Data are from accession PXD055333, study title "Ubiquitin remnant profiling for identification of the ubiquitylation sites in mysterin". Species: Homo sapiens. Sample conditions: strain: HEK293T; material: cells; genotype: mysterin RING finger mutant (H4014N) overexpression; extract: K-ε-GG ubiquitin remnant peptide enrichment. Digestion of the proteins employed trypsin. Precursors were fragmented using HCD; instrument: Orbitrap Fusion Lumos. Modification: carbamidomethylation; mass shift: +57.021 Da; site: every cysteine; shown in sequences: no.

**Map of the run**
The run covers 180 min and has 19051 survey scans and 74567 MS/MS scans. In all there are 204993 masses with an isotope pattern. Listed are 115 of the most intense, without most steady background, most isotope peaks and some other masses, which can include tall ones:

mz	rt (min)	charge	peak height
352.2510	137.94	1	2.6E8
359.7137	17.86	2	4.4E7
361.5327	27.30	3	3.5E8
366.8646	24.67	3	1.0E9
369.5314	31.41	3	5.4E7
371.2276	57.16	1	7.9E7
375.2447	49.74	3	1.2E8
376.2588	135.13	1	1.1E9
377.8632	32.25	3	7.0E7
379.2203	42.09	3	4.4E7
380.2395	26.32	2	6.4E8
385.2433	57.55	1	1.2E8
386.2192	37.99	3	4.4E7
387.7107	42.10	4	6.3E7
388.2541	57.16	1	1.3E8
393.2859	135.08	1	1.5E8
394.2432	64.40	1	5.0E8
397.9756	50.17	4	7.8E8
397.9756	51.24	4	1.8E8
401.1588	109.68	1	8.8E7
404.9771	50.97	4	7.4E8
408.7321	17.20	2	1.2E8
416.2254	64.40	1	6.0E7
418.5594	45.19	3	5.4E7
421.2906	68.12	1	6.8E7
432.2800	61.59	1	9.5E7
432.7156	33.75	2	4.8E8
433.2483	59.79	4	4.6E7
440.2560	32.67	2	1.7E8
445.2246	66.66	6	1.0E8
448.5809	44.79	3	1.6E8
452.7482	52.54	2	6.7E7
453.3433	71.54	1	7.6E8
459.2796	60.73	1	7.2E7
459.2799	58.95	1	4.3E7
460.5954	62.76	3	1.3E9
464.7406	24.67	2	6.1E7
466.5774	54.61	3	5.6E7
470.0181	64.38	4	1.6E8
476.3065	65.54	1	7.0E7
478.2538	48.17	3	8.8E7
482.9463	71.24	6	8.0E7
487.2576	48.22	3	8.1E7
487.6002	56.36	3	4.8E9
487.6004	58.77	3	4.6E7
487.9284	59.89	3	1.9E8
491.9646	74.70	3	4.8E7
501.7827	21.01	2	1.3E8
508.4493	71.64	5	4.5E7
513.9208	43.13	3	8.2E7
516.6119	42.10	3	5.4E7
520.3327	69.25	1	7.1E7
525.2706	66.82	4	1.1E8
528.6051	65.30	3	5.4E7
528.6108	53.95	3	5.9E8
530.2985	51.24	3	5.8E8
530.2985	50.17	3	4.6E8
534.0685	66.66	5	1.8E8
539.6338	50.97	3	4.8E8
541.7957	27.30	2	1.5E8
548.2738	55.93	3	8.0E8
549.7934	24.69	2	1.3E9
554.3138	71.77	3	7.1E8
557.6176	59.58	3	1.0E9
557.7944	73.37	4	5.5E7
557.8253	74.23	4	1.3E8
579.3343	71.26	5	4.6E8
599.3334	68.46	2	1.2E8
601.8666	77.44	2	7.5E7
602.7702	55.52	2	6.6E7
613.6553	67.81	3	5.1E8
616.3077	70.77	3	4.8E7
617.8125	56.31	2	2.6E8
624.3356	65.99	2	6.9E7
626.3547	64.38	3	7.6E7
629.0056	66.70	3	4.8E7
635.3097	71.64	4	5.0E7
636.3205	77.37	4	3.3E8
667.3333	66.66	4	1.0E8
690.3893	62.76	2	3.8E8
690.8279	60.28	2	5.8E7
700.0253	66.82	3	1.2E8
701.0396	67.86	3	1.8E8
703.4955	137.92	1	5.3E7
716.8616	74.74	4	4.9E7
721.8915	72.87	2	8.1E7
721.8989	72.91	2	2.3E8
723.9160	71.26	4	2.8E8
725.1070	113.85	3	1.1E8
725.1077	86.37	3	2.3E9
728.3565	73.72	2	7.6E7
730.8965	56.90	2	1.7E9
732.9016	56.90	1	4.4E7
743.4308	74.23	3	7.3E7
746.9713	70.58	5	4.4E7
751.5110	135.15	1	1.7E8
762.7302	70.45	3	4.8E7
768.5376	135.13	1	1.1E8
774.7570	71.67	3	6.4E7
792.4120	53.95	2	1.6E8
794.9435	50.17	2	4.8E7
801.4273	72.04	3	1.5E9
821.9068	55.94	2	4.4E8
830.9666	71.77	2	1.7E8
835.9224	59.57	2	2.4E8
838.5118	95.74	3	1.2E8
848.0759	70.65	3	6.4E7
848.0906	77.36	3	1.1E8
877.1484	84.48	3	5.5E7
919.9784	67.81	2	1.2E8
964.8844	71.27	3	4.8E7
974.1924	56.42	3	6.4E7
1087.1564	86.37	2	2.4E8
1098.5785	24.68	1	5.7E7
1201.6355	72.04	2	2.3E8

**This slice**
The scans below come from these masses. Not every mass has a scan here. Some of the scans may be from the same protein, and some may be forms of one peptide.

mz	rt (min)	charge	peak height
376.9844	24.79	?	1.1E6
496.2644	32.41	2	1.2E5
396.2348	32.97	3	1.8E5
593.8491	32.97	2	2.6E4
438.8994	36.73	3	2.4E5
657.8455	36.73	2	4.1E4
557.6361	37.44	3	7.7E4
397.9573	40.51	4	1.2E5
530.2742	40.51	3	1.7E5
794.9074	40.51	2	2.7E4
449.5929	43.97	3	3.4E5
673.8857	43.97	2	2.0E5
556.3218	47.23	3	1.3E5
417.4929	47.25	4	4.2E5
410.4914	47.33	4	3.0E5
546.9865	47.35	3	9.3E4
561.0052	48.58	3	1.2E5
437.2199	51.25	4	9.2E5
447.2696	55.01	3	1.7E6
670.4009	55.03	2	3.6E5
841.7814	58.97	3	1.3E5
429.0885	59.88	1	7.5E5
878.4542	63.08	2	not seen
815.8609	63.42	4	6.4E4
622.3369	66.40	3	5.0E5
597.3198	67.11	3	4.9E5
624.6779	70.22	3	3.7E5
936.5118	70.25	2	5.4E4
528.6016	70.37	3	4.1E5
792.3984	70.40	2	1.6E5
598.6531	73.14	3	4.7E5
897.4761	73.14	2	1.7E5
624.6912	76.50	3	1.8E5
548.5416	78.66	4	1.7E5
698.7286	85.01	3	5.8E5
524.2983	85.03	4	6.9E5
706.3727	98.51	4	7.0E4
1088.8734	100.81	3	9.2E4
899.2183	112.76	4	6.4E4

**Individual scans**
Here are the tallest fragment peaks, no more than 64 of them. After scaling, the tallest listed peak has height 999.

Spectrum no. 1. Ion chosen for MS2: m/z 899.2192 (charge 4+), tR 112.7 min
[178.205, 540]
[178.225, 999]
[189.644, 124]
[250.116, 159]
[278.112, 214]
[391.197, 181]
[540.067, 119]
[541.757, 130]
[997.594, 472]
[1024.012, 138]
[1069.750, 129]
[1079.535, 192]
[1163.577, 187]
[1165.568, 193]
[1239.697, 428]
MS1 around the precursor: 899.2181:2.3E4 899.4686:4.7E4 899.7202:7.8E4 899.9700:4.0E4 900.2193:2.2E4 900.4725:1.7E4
Possible identities:
1. NYIQSLTQMPK(gg)MNFANVFIGANPLAVDLLEK	60%
2. something else	40%
Protein: Mitogen-activated protein kinase 14 (MAPK14, Q16539), if the peptide is right
Fragment assignments: 997.594 y9+ | 1239.697 y12+ | 278.112 b2+ | 391.197 b3+ | 1079.535 b9+ | 250.116 a2+

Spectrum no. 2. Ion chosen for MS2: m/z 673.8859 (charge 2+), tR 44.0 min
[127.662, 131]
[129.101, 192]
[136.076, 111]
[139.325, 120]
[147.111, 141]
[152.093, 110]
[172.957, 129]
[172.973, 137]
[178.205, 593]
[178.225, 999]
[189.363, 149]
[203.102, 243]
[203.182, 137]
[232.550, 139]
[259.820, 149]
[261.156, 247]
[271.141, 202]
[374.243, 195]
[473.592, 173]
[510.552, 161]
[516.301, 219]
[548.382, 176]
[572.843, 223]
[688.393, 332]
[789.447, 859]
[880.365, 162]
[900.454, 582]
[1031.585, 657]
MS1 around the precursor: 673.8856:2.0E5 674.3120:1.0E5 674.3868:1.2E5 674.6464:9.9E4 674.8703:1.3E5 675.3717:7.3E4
Possible identities:
1. TTIK(gg)TGASVLNK	99%
Protein: ATP-dependent RNA helicase DDX1 (DDX1, Q92499)
Fragment assignments: 147.111 y1+ | 261.156 y2+ | 374.243 y3+ | 688.393 y7+ | 789.447 y8+ | 1031.585 y9+ | 516.301 y9++ | 572.843 y10++ | 203.102 b2+ | 129.101 y1-H2O+

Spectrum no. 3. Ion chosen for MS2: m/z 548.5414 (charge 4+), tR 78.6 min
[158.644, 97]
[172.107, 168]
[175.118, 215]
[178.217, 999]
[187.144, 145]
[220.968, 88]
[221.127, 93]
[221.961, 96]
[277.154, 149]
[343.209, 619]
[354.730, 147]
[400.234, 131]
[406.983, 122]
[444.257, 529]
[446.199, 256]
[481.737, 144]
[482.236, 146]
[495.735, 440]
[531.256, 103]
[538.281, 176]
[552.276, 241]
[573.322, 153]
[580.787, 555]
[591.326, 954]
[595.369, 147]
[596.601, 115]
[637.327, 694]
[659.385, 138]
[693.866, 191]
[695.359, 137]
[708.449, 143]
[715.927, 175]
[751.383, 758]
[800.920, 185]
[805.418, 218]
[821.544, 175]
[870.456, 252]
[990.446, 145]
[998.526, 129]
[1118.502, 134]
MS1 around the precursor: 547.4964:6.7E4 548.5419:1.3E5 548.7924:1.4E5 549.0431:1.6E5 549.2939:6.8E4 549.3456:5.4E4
Possible identities:
1. HMK(gg)HENVIGLLDVFTPAR	99%
Protein: Mitogen-activated protein kinase 14 (MAPK14, Q16539)
Fragment assignments: 175.118 y1+ | 343.209 y3+ | 172.107 y3++ | 444.257 y4+ | 591.326 y5+ | 805.418 y7+ | 446.199 b6++ | 990.446 b7+ | 495.735 b7++ | 552.276 b8++ | 580.787 b9++ | 637.327 b10++ | 693.866 b11++ | 751.383 b12++ | 800.920 b13++ | 573.322 y5-H2O+

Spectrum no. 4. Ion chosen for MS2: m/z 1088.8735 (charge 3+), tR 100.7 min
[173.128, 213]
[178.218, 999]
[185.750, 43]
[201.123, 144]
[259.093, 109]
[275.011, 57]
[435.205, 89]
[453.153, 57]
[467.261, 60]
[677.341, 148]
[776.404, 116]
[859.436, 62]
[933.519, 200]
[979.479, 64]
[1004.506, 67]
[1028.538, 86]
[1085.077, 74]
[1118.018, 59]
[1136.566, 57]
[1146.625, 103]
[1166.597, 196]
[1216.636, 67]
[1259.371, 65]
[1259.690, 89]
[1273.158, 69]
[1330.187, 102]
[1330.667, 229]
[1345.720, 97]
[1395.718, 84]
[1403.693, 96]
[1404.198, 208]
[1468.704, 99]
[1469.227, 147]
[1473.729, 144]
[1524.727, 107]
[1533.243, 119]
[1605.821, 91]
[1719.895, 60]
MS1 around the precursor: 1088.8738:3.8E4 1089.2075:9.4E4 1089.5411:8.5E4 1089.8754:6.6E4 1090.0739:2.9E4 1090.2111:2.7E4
Possible identities:
1. SLEEFNDVYLVTHLMGADLNNIVK(gg)CQK	90%
Protein: Mitogen-activated protein kinase 14 (MAPK14, Q16539)
Fragment assignments: 435.205 y3+ | 677.341 y4+ | 776.404 y5+ | 1473.729 y12+ | 859.436 y14++ | 1273.158 y21++ | 1330.187 y22++ | 1403.693 y23++ | 201.123 b2+ | 173.128 a2+ | 1404.198 y23++ 13C

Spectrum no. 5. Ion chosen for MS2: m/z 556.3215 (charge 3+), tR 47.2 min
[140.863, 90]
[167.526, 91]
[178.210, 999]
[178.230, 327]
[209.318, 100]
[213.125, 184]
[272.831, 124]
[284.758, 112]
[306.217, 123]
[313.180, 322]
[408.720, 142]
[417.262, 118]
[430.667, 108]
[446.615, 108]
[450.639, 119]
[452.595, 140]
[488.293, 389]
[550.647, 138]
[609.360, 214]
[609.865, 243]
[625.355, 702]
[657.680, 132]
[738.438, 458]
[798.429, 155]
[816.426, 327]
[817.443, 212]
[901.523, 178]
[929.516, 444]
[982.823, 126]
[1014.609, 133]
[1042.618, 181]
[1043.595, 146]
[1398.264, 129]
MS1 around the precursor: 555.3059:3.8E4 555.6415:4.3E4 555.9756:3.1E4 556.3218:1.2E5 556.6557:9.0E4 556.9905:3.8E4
Possible identities:
1. LSRPFQSIIHAK(gg)R	90%
Protein: Mitogen-activated protein kinase 14 (MAPK14, Q16539)
Fragment assignments: 417.262 y2+ | 488.293 y3+ | 625.355 y4+ | 313.180 y4++ | 738.438 y5+ | 816.426 b7+ | 408.720 b7++ | 929.516 b8+ | 1042.618 b9+ | 798.429 b7-H2O+ | 901.523 a8+ | 1014.609 a9+ | 550.647 precursor-NH3+++

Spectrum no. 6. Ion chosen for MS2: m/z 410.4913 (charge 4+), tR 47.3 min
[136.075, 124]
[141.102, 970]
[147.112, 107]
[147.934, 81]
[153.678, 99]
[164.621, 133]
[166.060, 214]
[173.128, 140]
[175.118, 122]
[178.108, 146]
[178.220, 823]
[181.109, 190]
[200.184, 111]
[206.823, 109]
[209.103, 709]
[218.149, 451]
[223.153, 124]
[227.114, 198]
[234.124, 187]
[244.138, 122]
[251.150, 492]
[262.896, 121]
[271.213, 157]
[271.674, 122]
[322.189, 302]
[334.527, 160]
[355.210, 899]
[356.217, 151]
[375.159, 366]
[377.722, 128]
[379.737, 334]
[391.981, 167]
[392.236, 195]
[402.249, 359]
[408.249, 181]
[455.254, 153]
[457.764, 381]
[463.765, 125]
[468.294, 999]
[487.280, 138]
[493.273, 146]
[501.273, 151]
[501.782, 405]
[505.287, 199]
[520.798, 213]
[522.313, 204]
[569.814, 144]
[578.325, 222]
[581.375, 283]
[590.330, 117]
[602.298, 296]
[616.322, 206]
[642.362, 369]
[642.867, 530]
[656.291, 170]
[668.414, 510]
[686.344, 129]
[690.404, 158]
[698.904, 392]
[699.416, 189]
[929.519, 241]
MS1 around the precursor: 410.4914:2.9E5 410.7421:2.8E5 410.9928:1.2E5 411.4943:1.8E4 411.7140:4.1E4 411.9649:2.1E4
Possible identities:
1. K(gg)LSRPFQSIIHAK	99%
Protein: Mitogen-activated protein kinase 14 (MAPK14, Q16539)
Fragment assignments: 147.112 y1+ | 218.149 y2+ | 355.210 y3+ | 178.108 y3++ | 468.294 y4+ | 581.375 y5+ | 668.414 y6+ | 520.798 y9++ | 642.362 y11++ | 698.904 y12++ | 642.867 b10++ | 463.765 y8-NH3++ | 590.330 y10-NH3++ | 322.189 int IHA

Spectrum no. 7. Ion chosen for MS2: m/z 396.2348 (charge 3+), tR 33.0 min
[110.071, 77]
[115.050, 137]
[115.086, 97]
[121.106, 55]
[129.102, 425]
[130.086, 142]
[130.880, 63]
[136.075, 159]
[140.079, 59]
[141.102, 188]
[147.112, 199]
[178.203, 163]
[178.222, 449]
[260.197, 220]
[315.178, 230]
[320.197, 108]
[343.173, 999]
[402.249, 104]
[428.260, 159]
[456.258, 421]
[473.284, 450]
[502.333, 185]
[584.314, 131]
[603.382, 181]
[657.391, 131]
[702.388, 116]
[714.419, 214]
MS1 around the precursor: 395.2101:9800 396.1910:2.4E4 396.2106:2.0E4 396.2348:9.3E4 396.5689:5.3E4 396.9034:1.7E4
Possible identities:
1. RGELQTK(gg)LK	99%
Protein: Zinc finger CCCH domain-containing protein 11A (ZC3H11A, O75152)
Fragment assignments: 147.112 y1+ | 260.197 y2+ | 502.333 y3+ | 603.382 y4+ | 343.173 b3+ | 456.258 b4+ | 584.314 b5+ | 129.102 y1-H2O+ | 130.086 y1-NH3+ | 714.419 y5-NH3+ | 315.178 a3+ | 428.260 a4+

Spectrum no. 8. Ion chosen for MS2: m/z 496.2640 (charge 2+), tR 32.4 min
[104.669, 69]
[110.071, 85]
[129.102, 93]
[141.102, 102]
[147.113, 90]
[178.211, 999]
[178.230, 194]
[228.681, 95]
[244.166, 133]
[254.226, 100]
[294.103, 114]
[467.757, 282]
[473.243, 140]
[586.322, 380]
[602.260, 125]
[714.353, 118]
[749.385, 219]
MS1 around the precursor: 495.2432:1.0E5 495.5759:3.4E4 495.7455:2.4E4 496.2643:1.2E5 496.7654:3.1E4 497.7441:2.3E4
Possible identities:
1. K(gg)YIDNPK	98%
Protein: ATP-dependent RNA helicase DDX1 (DDX1, Q92499)
Fragment assignments: 147.113 y1+ | 244.166 y2+ | 586.322 y5+ | 749.385 y6+ | 129.102 y1-H2O+

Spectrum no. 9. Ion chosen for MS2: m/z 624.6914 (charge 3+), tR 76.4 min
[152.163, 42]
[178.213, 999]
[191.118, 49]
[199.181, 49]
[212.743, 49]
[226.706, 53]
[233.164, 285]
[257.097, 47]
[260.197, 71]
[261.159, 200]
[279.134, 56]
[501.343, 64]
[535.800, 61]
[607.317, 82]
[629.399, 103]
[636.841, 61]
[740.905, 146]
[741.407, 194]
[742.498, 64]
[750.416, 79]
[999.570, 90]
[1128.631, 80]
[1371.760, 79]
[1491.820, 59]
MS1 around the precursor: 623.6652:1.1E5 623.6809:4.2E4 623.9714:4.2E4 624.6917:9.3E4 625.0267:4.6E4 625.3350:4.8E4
Possible identities:
1. LFIQK(gg)EEQLQQILK	90%
Protein: CDK-activating kinase assembly factor MAT1 (MNAT1, P51948)
Fragment assignments: 260.197 y2+ | 501.343 y4+ | 629.399 y5+ | 999.570 y8+ | 1128.631 y9+ | 261.159 b2+ | 740.905 y11-H2O++ | 741.407 y11-NH3++ | 233.164 a2+

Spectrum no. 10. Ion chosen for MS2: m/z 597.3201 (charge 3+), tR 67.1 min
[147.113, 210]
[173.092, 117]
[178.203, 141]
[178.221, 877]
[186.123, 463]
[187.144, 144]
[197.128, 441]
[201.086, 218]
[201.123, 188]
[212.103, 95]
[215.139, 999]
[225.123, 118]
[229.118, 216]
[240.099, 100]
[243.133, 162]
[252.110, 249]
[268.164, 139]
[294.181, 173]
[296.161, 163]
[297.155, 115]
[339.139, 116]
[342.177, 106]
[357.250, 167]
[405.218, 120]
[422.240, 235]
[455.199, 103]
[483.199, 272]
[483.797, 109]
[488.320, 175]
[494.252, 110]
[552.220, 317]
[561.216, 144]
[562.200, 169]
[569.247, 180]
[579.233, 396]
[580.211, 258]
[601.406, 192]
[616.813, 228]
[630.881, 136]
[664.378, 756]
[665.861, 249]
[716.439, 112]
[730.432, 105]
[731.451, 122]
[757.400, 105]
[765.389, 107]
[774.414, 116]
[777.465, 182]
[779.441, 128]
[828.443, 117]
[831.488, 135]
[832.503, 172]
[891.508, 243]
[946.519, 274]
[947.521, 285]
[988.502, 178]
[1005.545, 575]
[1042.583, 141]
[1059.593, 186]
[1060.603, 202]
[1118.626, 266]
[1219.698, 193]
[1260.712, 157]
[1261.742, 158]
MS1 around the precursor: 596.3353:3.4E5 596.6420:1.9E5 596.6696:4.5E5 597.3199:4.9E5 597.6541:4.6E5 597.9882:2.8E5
Possible identities:
1. ELAEQTLNNIK(gg)QFK	99%
Protein: ATP-dependent RNA helicase DDX1 (DDX1, Q92499)
Fragment assignments: 147.113 y1+ | 294.181 y2+ | 422.240 y3+ | 664.378 y4+ | 777.465 y5+ | 891.508 y6+ | 1005.545 y7+ | 1118.626 y8+ | 1219.698 y9+ | 774.414 y12++ | 243.133 b2+ | 405.218 y3-NH3+ | 665.861 y10-NH3++ | 225.123 b2-H2O+ | 296.161 b3-H2O+ | 215.139 a2+ | 342.177 int LNN

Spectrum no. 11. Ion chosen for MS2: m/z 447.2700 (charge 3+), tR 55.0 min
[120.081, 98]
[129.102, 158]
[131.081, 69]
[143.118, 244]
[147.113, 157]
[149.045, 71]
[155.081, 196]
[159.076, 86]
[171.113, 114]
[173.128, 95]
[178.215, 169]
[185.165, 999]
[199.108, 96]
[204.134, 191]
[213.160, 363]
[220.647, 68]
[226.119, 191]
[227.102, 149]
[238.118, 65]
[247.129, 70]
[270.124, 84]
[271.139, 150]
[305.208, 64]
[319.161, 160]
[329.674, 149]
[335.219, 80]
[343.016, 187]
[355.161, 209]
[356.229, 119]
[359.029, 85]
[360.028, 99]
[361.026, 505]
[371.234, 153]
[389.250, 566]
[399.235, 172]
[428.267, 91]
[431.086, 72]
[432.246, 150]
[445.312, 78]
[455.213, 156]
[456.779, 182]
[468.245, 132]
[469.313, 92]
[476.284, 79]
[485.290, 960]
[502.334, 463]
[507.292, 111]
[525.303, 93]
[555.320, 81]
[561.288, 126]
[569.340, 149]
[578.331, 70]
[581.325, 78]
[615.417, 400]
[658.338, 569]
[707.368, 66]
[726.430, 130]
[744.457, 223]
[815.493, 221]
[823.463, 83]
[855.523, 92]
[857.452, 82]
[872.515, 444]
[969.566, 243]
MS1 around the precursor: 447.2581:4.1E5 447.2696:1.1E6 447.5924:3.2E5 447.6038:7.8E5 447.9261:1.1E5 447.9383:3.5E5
Possible identities:
1. LVGTPGAELLK(gg)K	99%
Protein: Mitogen-activated protein kinase 14 (MAPK14, Q16539)
Fragment assignments: 147.113 y1+ | 389.250 y2+ | 502.334 y3+ | 615.417 y4+ | 744.457 y5+ | 815.493 y6+ | 872.515 y7+ | 969.566 y8+ | 485.290 y8++ | 213.160 b2+ | 525.303 b6+ | 129.102 y1-H2O+ | 476.284 y8-H2O++ | 555.320 y10-H2O++ | 507.292 b6-H2O+ | 578.331 b7-H2O+ | 707.368 b8-H2O+ | 185.165 a2+ | 131.081 int GT-CO | 155.081 int PG | 159.076 int GT | 171.113 int TP-CO | 199.108 int TP | 226.119 int PGA | 355.161 int PGAE | 356.229 int LK(gg) | 468.245 int PGAEL | 469.313 int LLK(gg) | 581.325 int PGAELL

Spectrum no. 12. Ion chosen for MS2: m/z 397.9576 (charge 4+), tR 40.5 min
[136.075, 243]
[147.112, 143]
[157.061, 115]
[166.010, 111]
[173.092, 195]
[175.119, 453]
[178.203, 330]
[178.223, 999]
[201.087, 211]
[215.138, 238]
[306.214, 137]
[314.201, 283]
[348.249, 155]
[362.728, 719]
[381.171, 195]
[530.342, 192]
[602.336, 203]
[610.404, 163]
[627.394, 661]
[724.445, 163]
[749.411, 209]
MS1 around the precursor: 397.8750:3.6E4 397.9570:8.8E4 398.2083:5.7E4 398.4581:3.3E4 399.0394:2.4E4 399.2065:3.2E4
Possible identities:
1. KFSAGGDSDPPLK(gg)R	90%
Protein: Zinc finger CCCH domain-containing protein 11A (ZC3H11A, O75152)
Fragment assignments: 175.119 y1+ | 530.342 y3+ | 627.394 y4+ | 314.201 y4++ | 724.445 y5+ | 362.728 y5++

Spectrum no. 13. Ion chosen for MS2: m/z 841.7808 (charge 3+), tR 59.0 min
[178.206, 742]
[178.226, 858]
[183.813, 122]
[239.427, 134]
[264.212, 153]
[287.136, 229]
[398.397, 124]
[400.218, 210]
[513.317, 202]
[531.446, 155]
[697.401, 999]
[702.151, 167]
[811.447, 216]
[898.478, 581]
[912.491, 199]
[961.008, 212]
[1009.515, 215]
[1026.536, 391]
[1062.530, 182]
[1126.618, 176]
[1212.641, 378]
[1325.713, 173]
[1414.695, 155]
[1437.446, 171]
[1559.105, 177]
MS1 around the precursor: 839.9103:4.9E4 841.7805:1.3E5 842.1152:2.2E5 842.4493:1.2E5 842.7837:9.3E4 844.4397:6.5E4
Possible identities:
1. ASQLSVQQNK(gg)LSVQSNPSPQLR	90%
Protein: Zinc finger CCCH domain-containing protein 11A (ZC3H11A, O75152) (or a close relative)
Fragment assignments: 513.317 y4+ | 697.401 y6+ | 811.447 y7+ | 898.478 y8+ | 1026.536 y9+ | 1212.641 y11+ | 1325.713 y12+ | 287.136 b3+ | 400.218 b4+ | 1009.515 y9-NH3+ | 961.008 y16-NH3++

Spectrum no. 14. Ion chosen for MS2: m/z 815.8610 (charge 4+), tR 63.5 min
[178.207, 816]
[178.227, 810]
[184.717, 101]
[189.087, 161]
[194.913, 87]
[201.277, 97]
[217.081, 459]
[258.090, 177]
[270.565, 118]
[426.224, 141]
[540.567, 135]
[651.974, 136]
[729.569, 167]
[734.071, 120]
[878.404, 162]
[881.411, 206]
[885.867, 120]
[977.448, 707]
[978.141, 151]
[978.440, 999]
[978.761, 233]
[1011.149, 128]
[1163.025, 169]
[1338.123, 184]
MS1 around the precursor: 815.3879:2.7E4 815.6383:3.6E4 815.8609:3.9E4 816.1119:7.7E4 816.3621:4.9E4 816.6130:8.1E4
Possible identities:
1. SEIPCYWENQPTGCQK(gg)LNCAFHHNR	60%
2. something else	40%
Protein: Zinc finger CCCH domain-containing protein 11A (ZC3H11A, O75152) (or a close relative), if the peptide is right
Fragment assignments: 426.224 y3+ | 878.404 y13++ | 977.448 y15++ | 651.974 y15+++ | 1163.025 y18++ | 217.081 b2+ | 189.087 a2+

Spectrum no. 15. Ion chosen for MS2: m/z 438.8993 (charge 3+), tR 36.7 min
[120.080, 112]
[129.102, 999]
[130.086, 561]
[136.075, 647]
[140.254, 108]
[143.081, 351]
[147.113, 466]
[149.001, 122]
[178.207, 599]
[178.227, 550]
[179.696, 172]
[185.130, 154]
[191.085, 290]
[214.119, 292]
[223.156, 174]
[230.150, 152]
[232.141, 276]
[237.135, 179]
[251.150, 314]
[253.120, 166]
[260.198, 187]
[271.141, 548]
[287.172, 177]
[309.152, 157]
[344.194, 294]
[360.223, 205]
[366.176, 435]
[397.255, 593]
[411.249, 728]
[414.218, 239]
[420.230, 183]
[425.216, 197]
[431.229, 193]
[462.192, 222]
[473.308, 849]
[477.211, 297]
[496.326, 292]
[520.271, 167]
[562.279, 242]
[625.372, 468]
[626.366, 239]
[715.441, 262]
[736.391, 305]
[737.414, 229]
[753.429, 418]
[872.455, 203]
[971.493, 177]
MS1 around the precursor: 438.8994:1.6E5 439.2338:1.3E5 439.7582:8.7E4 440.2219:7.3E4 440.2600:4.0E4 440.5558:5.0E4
Possible identities:
1. TK(gg)SMQEVHIK	99%
Protein: Zinc finger CCCH domain-containing protein 11A (ZC3H11A, O75152)
Fragment assignments: 147.113 y1+ | 260.198 y2+ | 397.255 y3+ | 496.326 y4+ | 625.372 y5+ | 753.429 y6+ | 971.493 y8+ | 344.194 b2+ | 431.229 b3+ | 129.102 y1-H2O+ | 130.086 y1-NH3+ | 736.391 y6-NH3+ | 366.176 int EVH

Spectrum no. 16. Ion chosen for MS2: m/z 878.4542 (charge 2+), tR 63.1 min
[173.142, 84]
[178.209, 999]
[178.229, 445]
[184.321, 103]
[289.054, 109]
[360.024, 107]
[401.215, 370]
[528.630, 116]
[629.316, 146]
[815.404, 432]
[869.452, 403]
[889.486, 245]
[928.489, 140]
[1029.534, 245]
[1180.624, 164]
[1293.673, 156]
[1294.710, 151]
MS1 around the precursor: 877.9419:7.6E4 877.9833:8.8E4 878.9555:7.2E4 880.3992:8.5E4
Possible identities:
1. QELNK(gg)TIWEVPER	90%
Protein: Mitogen-activated protein kinase 14 (MAPK14, Q16539)
Fragment assignments: 401.215 y3+ | 815.404 y6+ | 928.489 y7+ | 1029.534 y8+ | 869.452 precursor-H2O++

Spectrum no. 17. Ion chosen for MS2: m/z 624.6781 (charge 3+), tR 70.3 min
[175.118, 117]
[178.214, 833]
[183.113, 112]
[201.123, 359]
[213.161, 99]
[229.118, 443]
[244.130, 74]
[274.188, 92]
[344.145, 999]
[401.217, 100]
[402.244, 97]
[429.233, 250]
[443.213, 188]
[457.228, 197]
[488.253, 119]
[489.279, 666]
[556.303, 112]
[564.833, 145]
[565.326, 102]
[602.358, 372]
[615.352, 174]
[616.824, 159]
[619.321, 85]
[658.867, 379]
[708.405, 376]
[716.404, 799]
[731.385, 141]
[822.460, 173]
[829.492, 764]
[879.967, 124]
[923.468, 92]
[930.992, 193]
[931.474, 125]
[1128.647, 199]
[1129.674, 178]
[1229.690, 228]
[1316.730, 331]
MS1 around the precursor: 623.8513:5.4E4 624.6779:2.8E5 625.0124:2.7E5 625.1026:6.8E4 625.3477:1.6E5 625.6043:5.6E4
Possible identities:
1. LDDLVSTGK(gg)LNLSQVR	99%
Protein: ATP-dependent RNA helicase DDX1 (DDX1, Q92499)
Fragment assignments: 175.118 y1+ | 274.188 y2+ | 402.244 y3+ | 489.279 y4+ | 602.358 y5+ | 716.404 y6+ | 829.492 y7+ | 1128.647 y9+ | 564.833 y9++ | 1229.690 y10+ | 615.352 y10++ | 1316.730 y11+ | 658.867 y11++ | 708.405 y12++ | 822.460 y14++ | 879.967 y15++ | 229.118 b2+ | 344.145 b3+ | 457.228 b4+ | 556.303 b5+ | 201.123 a2+ | 429.233 a4+ | 213.161 int LV | 401.217 int TGK(gg) | 443.213 int DDLV

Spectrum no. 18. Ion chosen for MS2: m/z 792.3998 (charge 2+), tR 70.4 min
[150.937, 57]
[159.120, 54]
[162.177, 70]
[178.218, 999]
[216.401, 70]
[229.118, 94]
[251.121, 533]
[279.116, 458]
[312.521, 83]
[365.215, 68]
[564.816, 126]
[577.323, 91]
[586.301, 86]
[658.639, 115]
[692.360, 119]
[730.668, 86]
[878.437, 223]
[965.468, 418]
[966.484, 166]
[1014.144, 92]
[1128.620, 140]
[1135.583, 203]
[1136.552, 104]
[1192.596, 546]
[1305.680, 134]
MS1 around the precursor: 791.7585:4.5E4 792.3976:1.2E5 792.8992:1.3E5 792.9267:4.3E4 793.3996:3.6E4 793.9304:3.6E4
Possible identities:
1. MFIGGLSWDTSK(gg)K	90%
2. MFIGGLSWDTSKK(gg)	10%
Protein: Heterogeneous nuclear ribonucleoprotein D-like (HNRNPDL, O14979)
Fragment assignments for the leading candidate: 692.360 y5+ | 878.437 y6+ | 965.468 y7+ | 1135.583 y9+ | 1192.596 y10+ | 1305.680 y11+ | 279.116 b2+ | 251.121 a2+

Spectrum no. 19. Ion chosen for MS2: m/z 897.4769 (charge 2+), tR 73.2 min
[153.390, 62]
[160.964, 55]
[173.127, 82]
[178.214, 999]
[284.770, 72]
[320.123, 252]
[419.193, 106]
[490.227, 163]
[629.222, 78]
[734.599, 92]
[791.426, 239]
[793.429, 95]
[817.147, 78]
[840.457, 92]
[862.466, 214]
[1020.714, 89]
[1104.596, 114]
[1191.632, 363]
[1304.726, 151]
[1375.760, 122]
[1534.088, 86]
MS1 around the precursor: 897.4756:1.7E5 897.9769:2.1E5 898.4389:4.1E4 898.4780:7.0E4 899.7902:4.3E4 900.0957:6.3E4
Possible identities:
1. DGFVALSK(gg)APDGYIVK	90%
Protein: ATP-dependent RNA helicase DDX1 (DDX1, Q92499)
Fragment assignments: 791.426 y7+ | 862.466 y8+ | 1104.596 y9+ | 1191.632 y10+ | 1304.726 y11+ | 1375.760 y12+ | 320.123 b3+ | 419.193 b4+ | 490.227 b5+

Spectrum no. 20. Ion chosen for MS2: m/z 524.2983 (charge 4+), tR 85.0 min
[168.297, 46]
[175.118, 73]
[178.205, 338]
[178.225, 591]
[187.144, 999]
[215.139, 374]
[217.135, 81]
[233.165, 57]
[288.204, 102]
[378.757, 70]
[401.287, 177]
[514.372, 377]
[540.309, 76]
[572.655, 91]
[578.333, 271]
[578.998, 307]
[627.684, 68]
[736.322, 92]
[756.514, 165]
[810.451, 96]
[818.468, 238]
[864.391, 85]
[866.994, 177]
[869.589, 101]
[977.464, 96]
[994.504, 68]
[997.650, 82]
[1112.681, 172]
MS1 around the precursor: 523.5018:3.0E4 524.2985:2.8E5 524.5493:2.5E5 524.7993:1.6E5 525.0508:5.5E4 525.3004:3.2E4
Possible identities:
1. TLFPGTDHIDQLK(gg)LILR	99%
Protein: Mitogen-activated protein kinase 14 (MAPK14, Q16539)
Fragment assignments: 175.118 y1+ | 288.204 y2+ | 401.287 y3+ | 514.372 y4+ | 756.514 y5+ | 378.757 y5++ | 869.589 y6+ | 997.650 y7+ | 1112.681 y8+ | 818.468 y13++ | 866.994 y14++ | 578.333 y14+++ | 215.139 b2+ | 187.144 a2+

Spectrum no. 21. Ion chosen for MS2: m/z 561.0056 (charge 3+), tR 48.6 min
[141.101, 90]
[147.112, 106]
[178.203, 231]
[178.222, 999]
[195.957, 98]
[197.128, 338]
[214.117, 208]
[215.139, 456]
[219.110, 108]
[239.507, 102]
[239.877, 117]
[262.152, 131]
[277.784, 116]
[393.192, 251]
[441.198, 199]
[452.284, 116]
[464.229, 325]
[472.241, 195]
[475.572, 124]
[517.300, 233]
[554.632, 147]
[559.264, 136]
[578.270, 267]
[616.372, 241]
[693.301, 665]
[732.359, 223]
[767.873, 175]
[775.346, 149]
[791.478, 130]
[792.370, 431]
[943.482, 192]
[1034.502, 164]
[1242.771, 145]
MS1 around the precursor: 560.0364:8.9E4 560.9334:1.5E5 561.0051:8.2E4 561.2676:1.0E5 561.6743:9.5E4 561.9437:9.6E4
Possible identities:
1. VNVKPSVVK(gg)VVSSPK	60%
2. VNVK(gg)PSVVKVVSSPK	5%
3. something else	35%
Protein: Zinc finger CCCH domain-containing protein 11A (ZC3H11A, O75152), if the peptide is right
Fragment assignments for the leading candidate: 147.112 y1+ | 517.300 y5+ | 616.372 y6+ | 791.478 y14++ | 214.117 b2+

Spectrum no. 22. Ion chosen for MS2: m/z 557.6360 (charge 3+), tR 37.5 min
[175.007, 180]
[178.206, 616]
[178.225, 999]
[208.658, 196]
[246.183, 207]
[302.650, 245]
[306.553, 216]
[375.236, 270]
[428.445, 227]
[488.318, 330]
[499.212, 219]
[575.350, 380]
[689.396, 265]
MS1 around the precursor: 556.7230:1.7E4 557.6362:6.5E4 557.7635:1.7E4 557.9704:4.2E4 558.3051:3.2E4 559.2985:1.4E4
Possible identities:
1. RPVK(gg)DGGGTNSITVR	90%
Protein: Multidrug resistance-associated protein 1 (ABCC1, P33527)
Fragment assignments: 375.236 y3+ | 488.318 y4+ | 575.350 y5+ | 689.396 y6+

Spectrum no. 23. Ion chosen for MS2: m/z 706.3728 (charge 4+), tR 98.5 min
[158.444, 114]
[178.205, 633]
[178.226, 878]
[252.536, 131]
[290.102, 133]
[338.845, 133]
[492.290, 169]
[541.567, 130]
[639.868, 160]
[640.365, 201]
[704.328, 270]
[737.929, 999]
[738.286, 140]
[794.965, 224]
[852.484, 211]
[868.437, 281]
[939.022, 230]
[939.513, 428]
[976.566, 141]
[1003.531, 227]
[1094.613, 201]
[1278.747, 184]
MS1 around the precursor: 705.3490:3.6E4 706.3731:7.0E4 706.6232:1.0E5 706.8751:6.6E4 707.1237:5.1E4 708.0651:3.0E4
Possible identities:
1. QAFLDELESSDLPVALLLAQHK(gg)DR	90%
Protein: CDK-activating kinase assembly factor MAT1 (MNAT1, P51948)
Fragment assignments: 868.437 y6+ | 1094.613 y8+ | 1278.747 y10+ | 639.868 y10++ | 737.929 y12++ | 492.290 y12+++ | 939.022 y16++ | 1003.531 y17++ | 704.328 b6+ | 290.102 int SSD | 640.365 y10++ 13C

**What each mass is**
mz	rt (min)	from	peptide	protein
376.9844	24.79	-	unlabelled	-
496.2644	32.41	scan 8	K(gg)YIDNPK	DDX1
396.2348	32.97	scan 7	RGELQTK(gg)LK	ZC3H11A
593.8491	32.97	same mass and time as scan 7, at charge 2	RGELQTK(gg)LK	ZC3H11A
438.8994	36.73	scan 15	TK(gg)SMQEVHIK	ZC3H11A
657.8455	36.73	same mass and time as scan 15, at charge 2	TK(gg)SMQEVHIK	ZC3H11A
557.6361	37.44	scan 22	RPVK(gg)DGGGTNSITVR	ABCC1
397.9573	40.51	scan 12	KFSAGGDSDPPLK(gg)R	ZC3H11A
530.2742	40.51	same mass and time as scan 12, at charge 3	KFSAGGDSDPPLK(gg)R	ZC3H11A
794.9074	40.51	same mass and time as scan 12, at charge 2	KFSAGGDSDPPLK(gg)R	ZC3H11A
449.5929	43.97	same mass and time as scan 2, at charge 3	TTIK(gg)TGASVLNK	DDX1
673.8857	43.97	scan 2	TTIK(gg)TGASVLNK	DDX1
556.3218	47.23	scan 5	LSRPFQSIIHAK(gg)R	MAPK14
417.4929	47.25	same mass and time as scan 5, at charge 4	LSRPFQSIIHAK(gg)R	MAPK14
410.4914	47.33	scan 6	K(gg)LSRPFQSIIHAK	MAPK14
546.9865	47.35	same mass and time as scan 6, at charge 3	K(gg)LSRPFQSIIHAK	MAPK14
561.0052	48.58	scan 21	VNVKPSVVK(gg)VVSSPK (uncertain)	ZC3H11A, if the peptide is right
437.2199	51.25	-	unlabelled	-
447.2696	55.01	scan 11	LVGTPGAELLK(gg)K	MAPK14
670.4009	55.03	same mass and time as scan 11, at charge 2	LVGTPGAELLK(gg)K	MAPK14
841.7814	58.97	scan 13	ASQLSVQQNK(gg)LSVQSNPSPQLR	ZC3H11A (or a close relative)
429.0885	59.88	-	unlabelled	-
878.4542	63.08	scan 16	QELNK(gg)TIWEVPER	MAPK14
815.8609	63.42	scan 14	SEIPCYWENQPTGCQK(gg)LNCAFHHNR (uncertain)	ZC3H11A (or a close relative), if the peptide is right
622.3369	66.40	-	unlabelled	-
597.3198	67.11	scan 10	ELAEQTLNNIK(gg)QFK	DDX1
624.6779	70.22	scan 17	LDDLVSTGK(gg)LNLSQVR	DDX1
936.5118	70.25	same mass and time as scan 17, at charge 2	LDDLVSTGK(gg)LNLSQVR	DDX1
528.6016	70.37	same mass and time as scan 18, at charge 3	MFIGGLSWDTSK(gg)K (site uncertain)	HNRNPDL
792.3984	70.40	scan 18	MFIGGLSWDTSK(gg)K (site uncertain)	HNRNPDL
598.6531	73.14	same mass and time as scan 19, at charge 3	DGFVALSK(gg)APDGYIVK	DDX1
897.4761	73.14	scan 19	DGFVALSK(gg)APDGYIVK	DDX1
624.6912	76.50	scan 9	LFIQK(gg)EEQLQQILK	MNAT1
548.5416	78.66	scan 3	HMK(gg)HENVIGLLDVFTPAR	MAPK14
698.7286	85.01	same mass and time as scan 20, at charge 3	TLFPGTDHIDQLK(gg)LILR	MAPK14
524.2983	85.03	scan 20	TLFPGTDHIDQLK(gg)LILR	MAPK14
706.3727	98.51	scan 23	QAFLDELESSDLPVALLLAQHK(gg)DR	MNAT1
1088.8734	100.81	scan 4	SLEEFNDVYLVTHLMGADLNNIVK(gg)CQK	MAPK14
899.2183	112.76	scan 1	NYIQSLTQMPK(gg)MNFANVFIGANPLAVDLLEK (uncertain)	MAPK14, if the peptide is right

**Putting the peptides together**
- Scans 2, 8, 10, 17 and 19: 5 peptides of ATP-dependent RNA helicase DDX1 (DDX1, Q92499). These scans cover residues 79-90, 253-268, 297-317 and 350-365 of its 740 residues.
- Scans 3, 4, 5, 6, 11, 16 and 20: 7 peptides of Mitogen-activated protein kinase 14 (MAPK14, Q16539). These scans cover residues 11-23, 54-67, 77-121 and 221-249 of its 360 residues. Scan 1 may belong here too.
- Scans 7, 12, 13 and 15: 4 peptides of Zinc finger CCCH domain-containing protein 11A (ZC3H11A, O75152). These scans cover residues 115-136, 288-301, 373-381 and 463-472 of its 810 residues. 1 of the peptides could also come from a close relative. Scans 14 and 21 may belong here too.
- Scans 9 and 23: 2 peptides of CDK-activating kinase assembly factor MAT1 (MNAT1, P51948). These scans cover residues 163-176 and 181-204 of its 309 residues.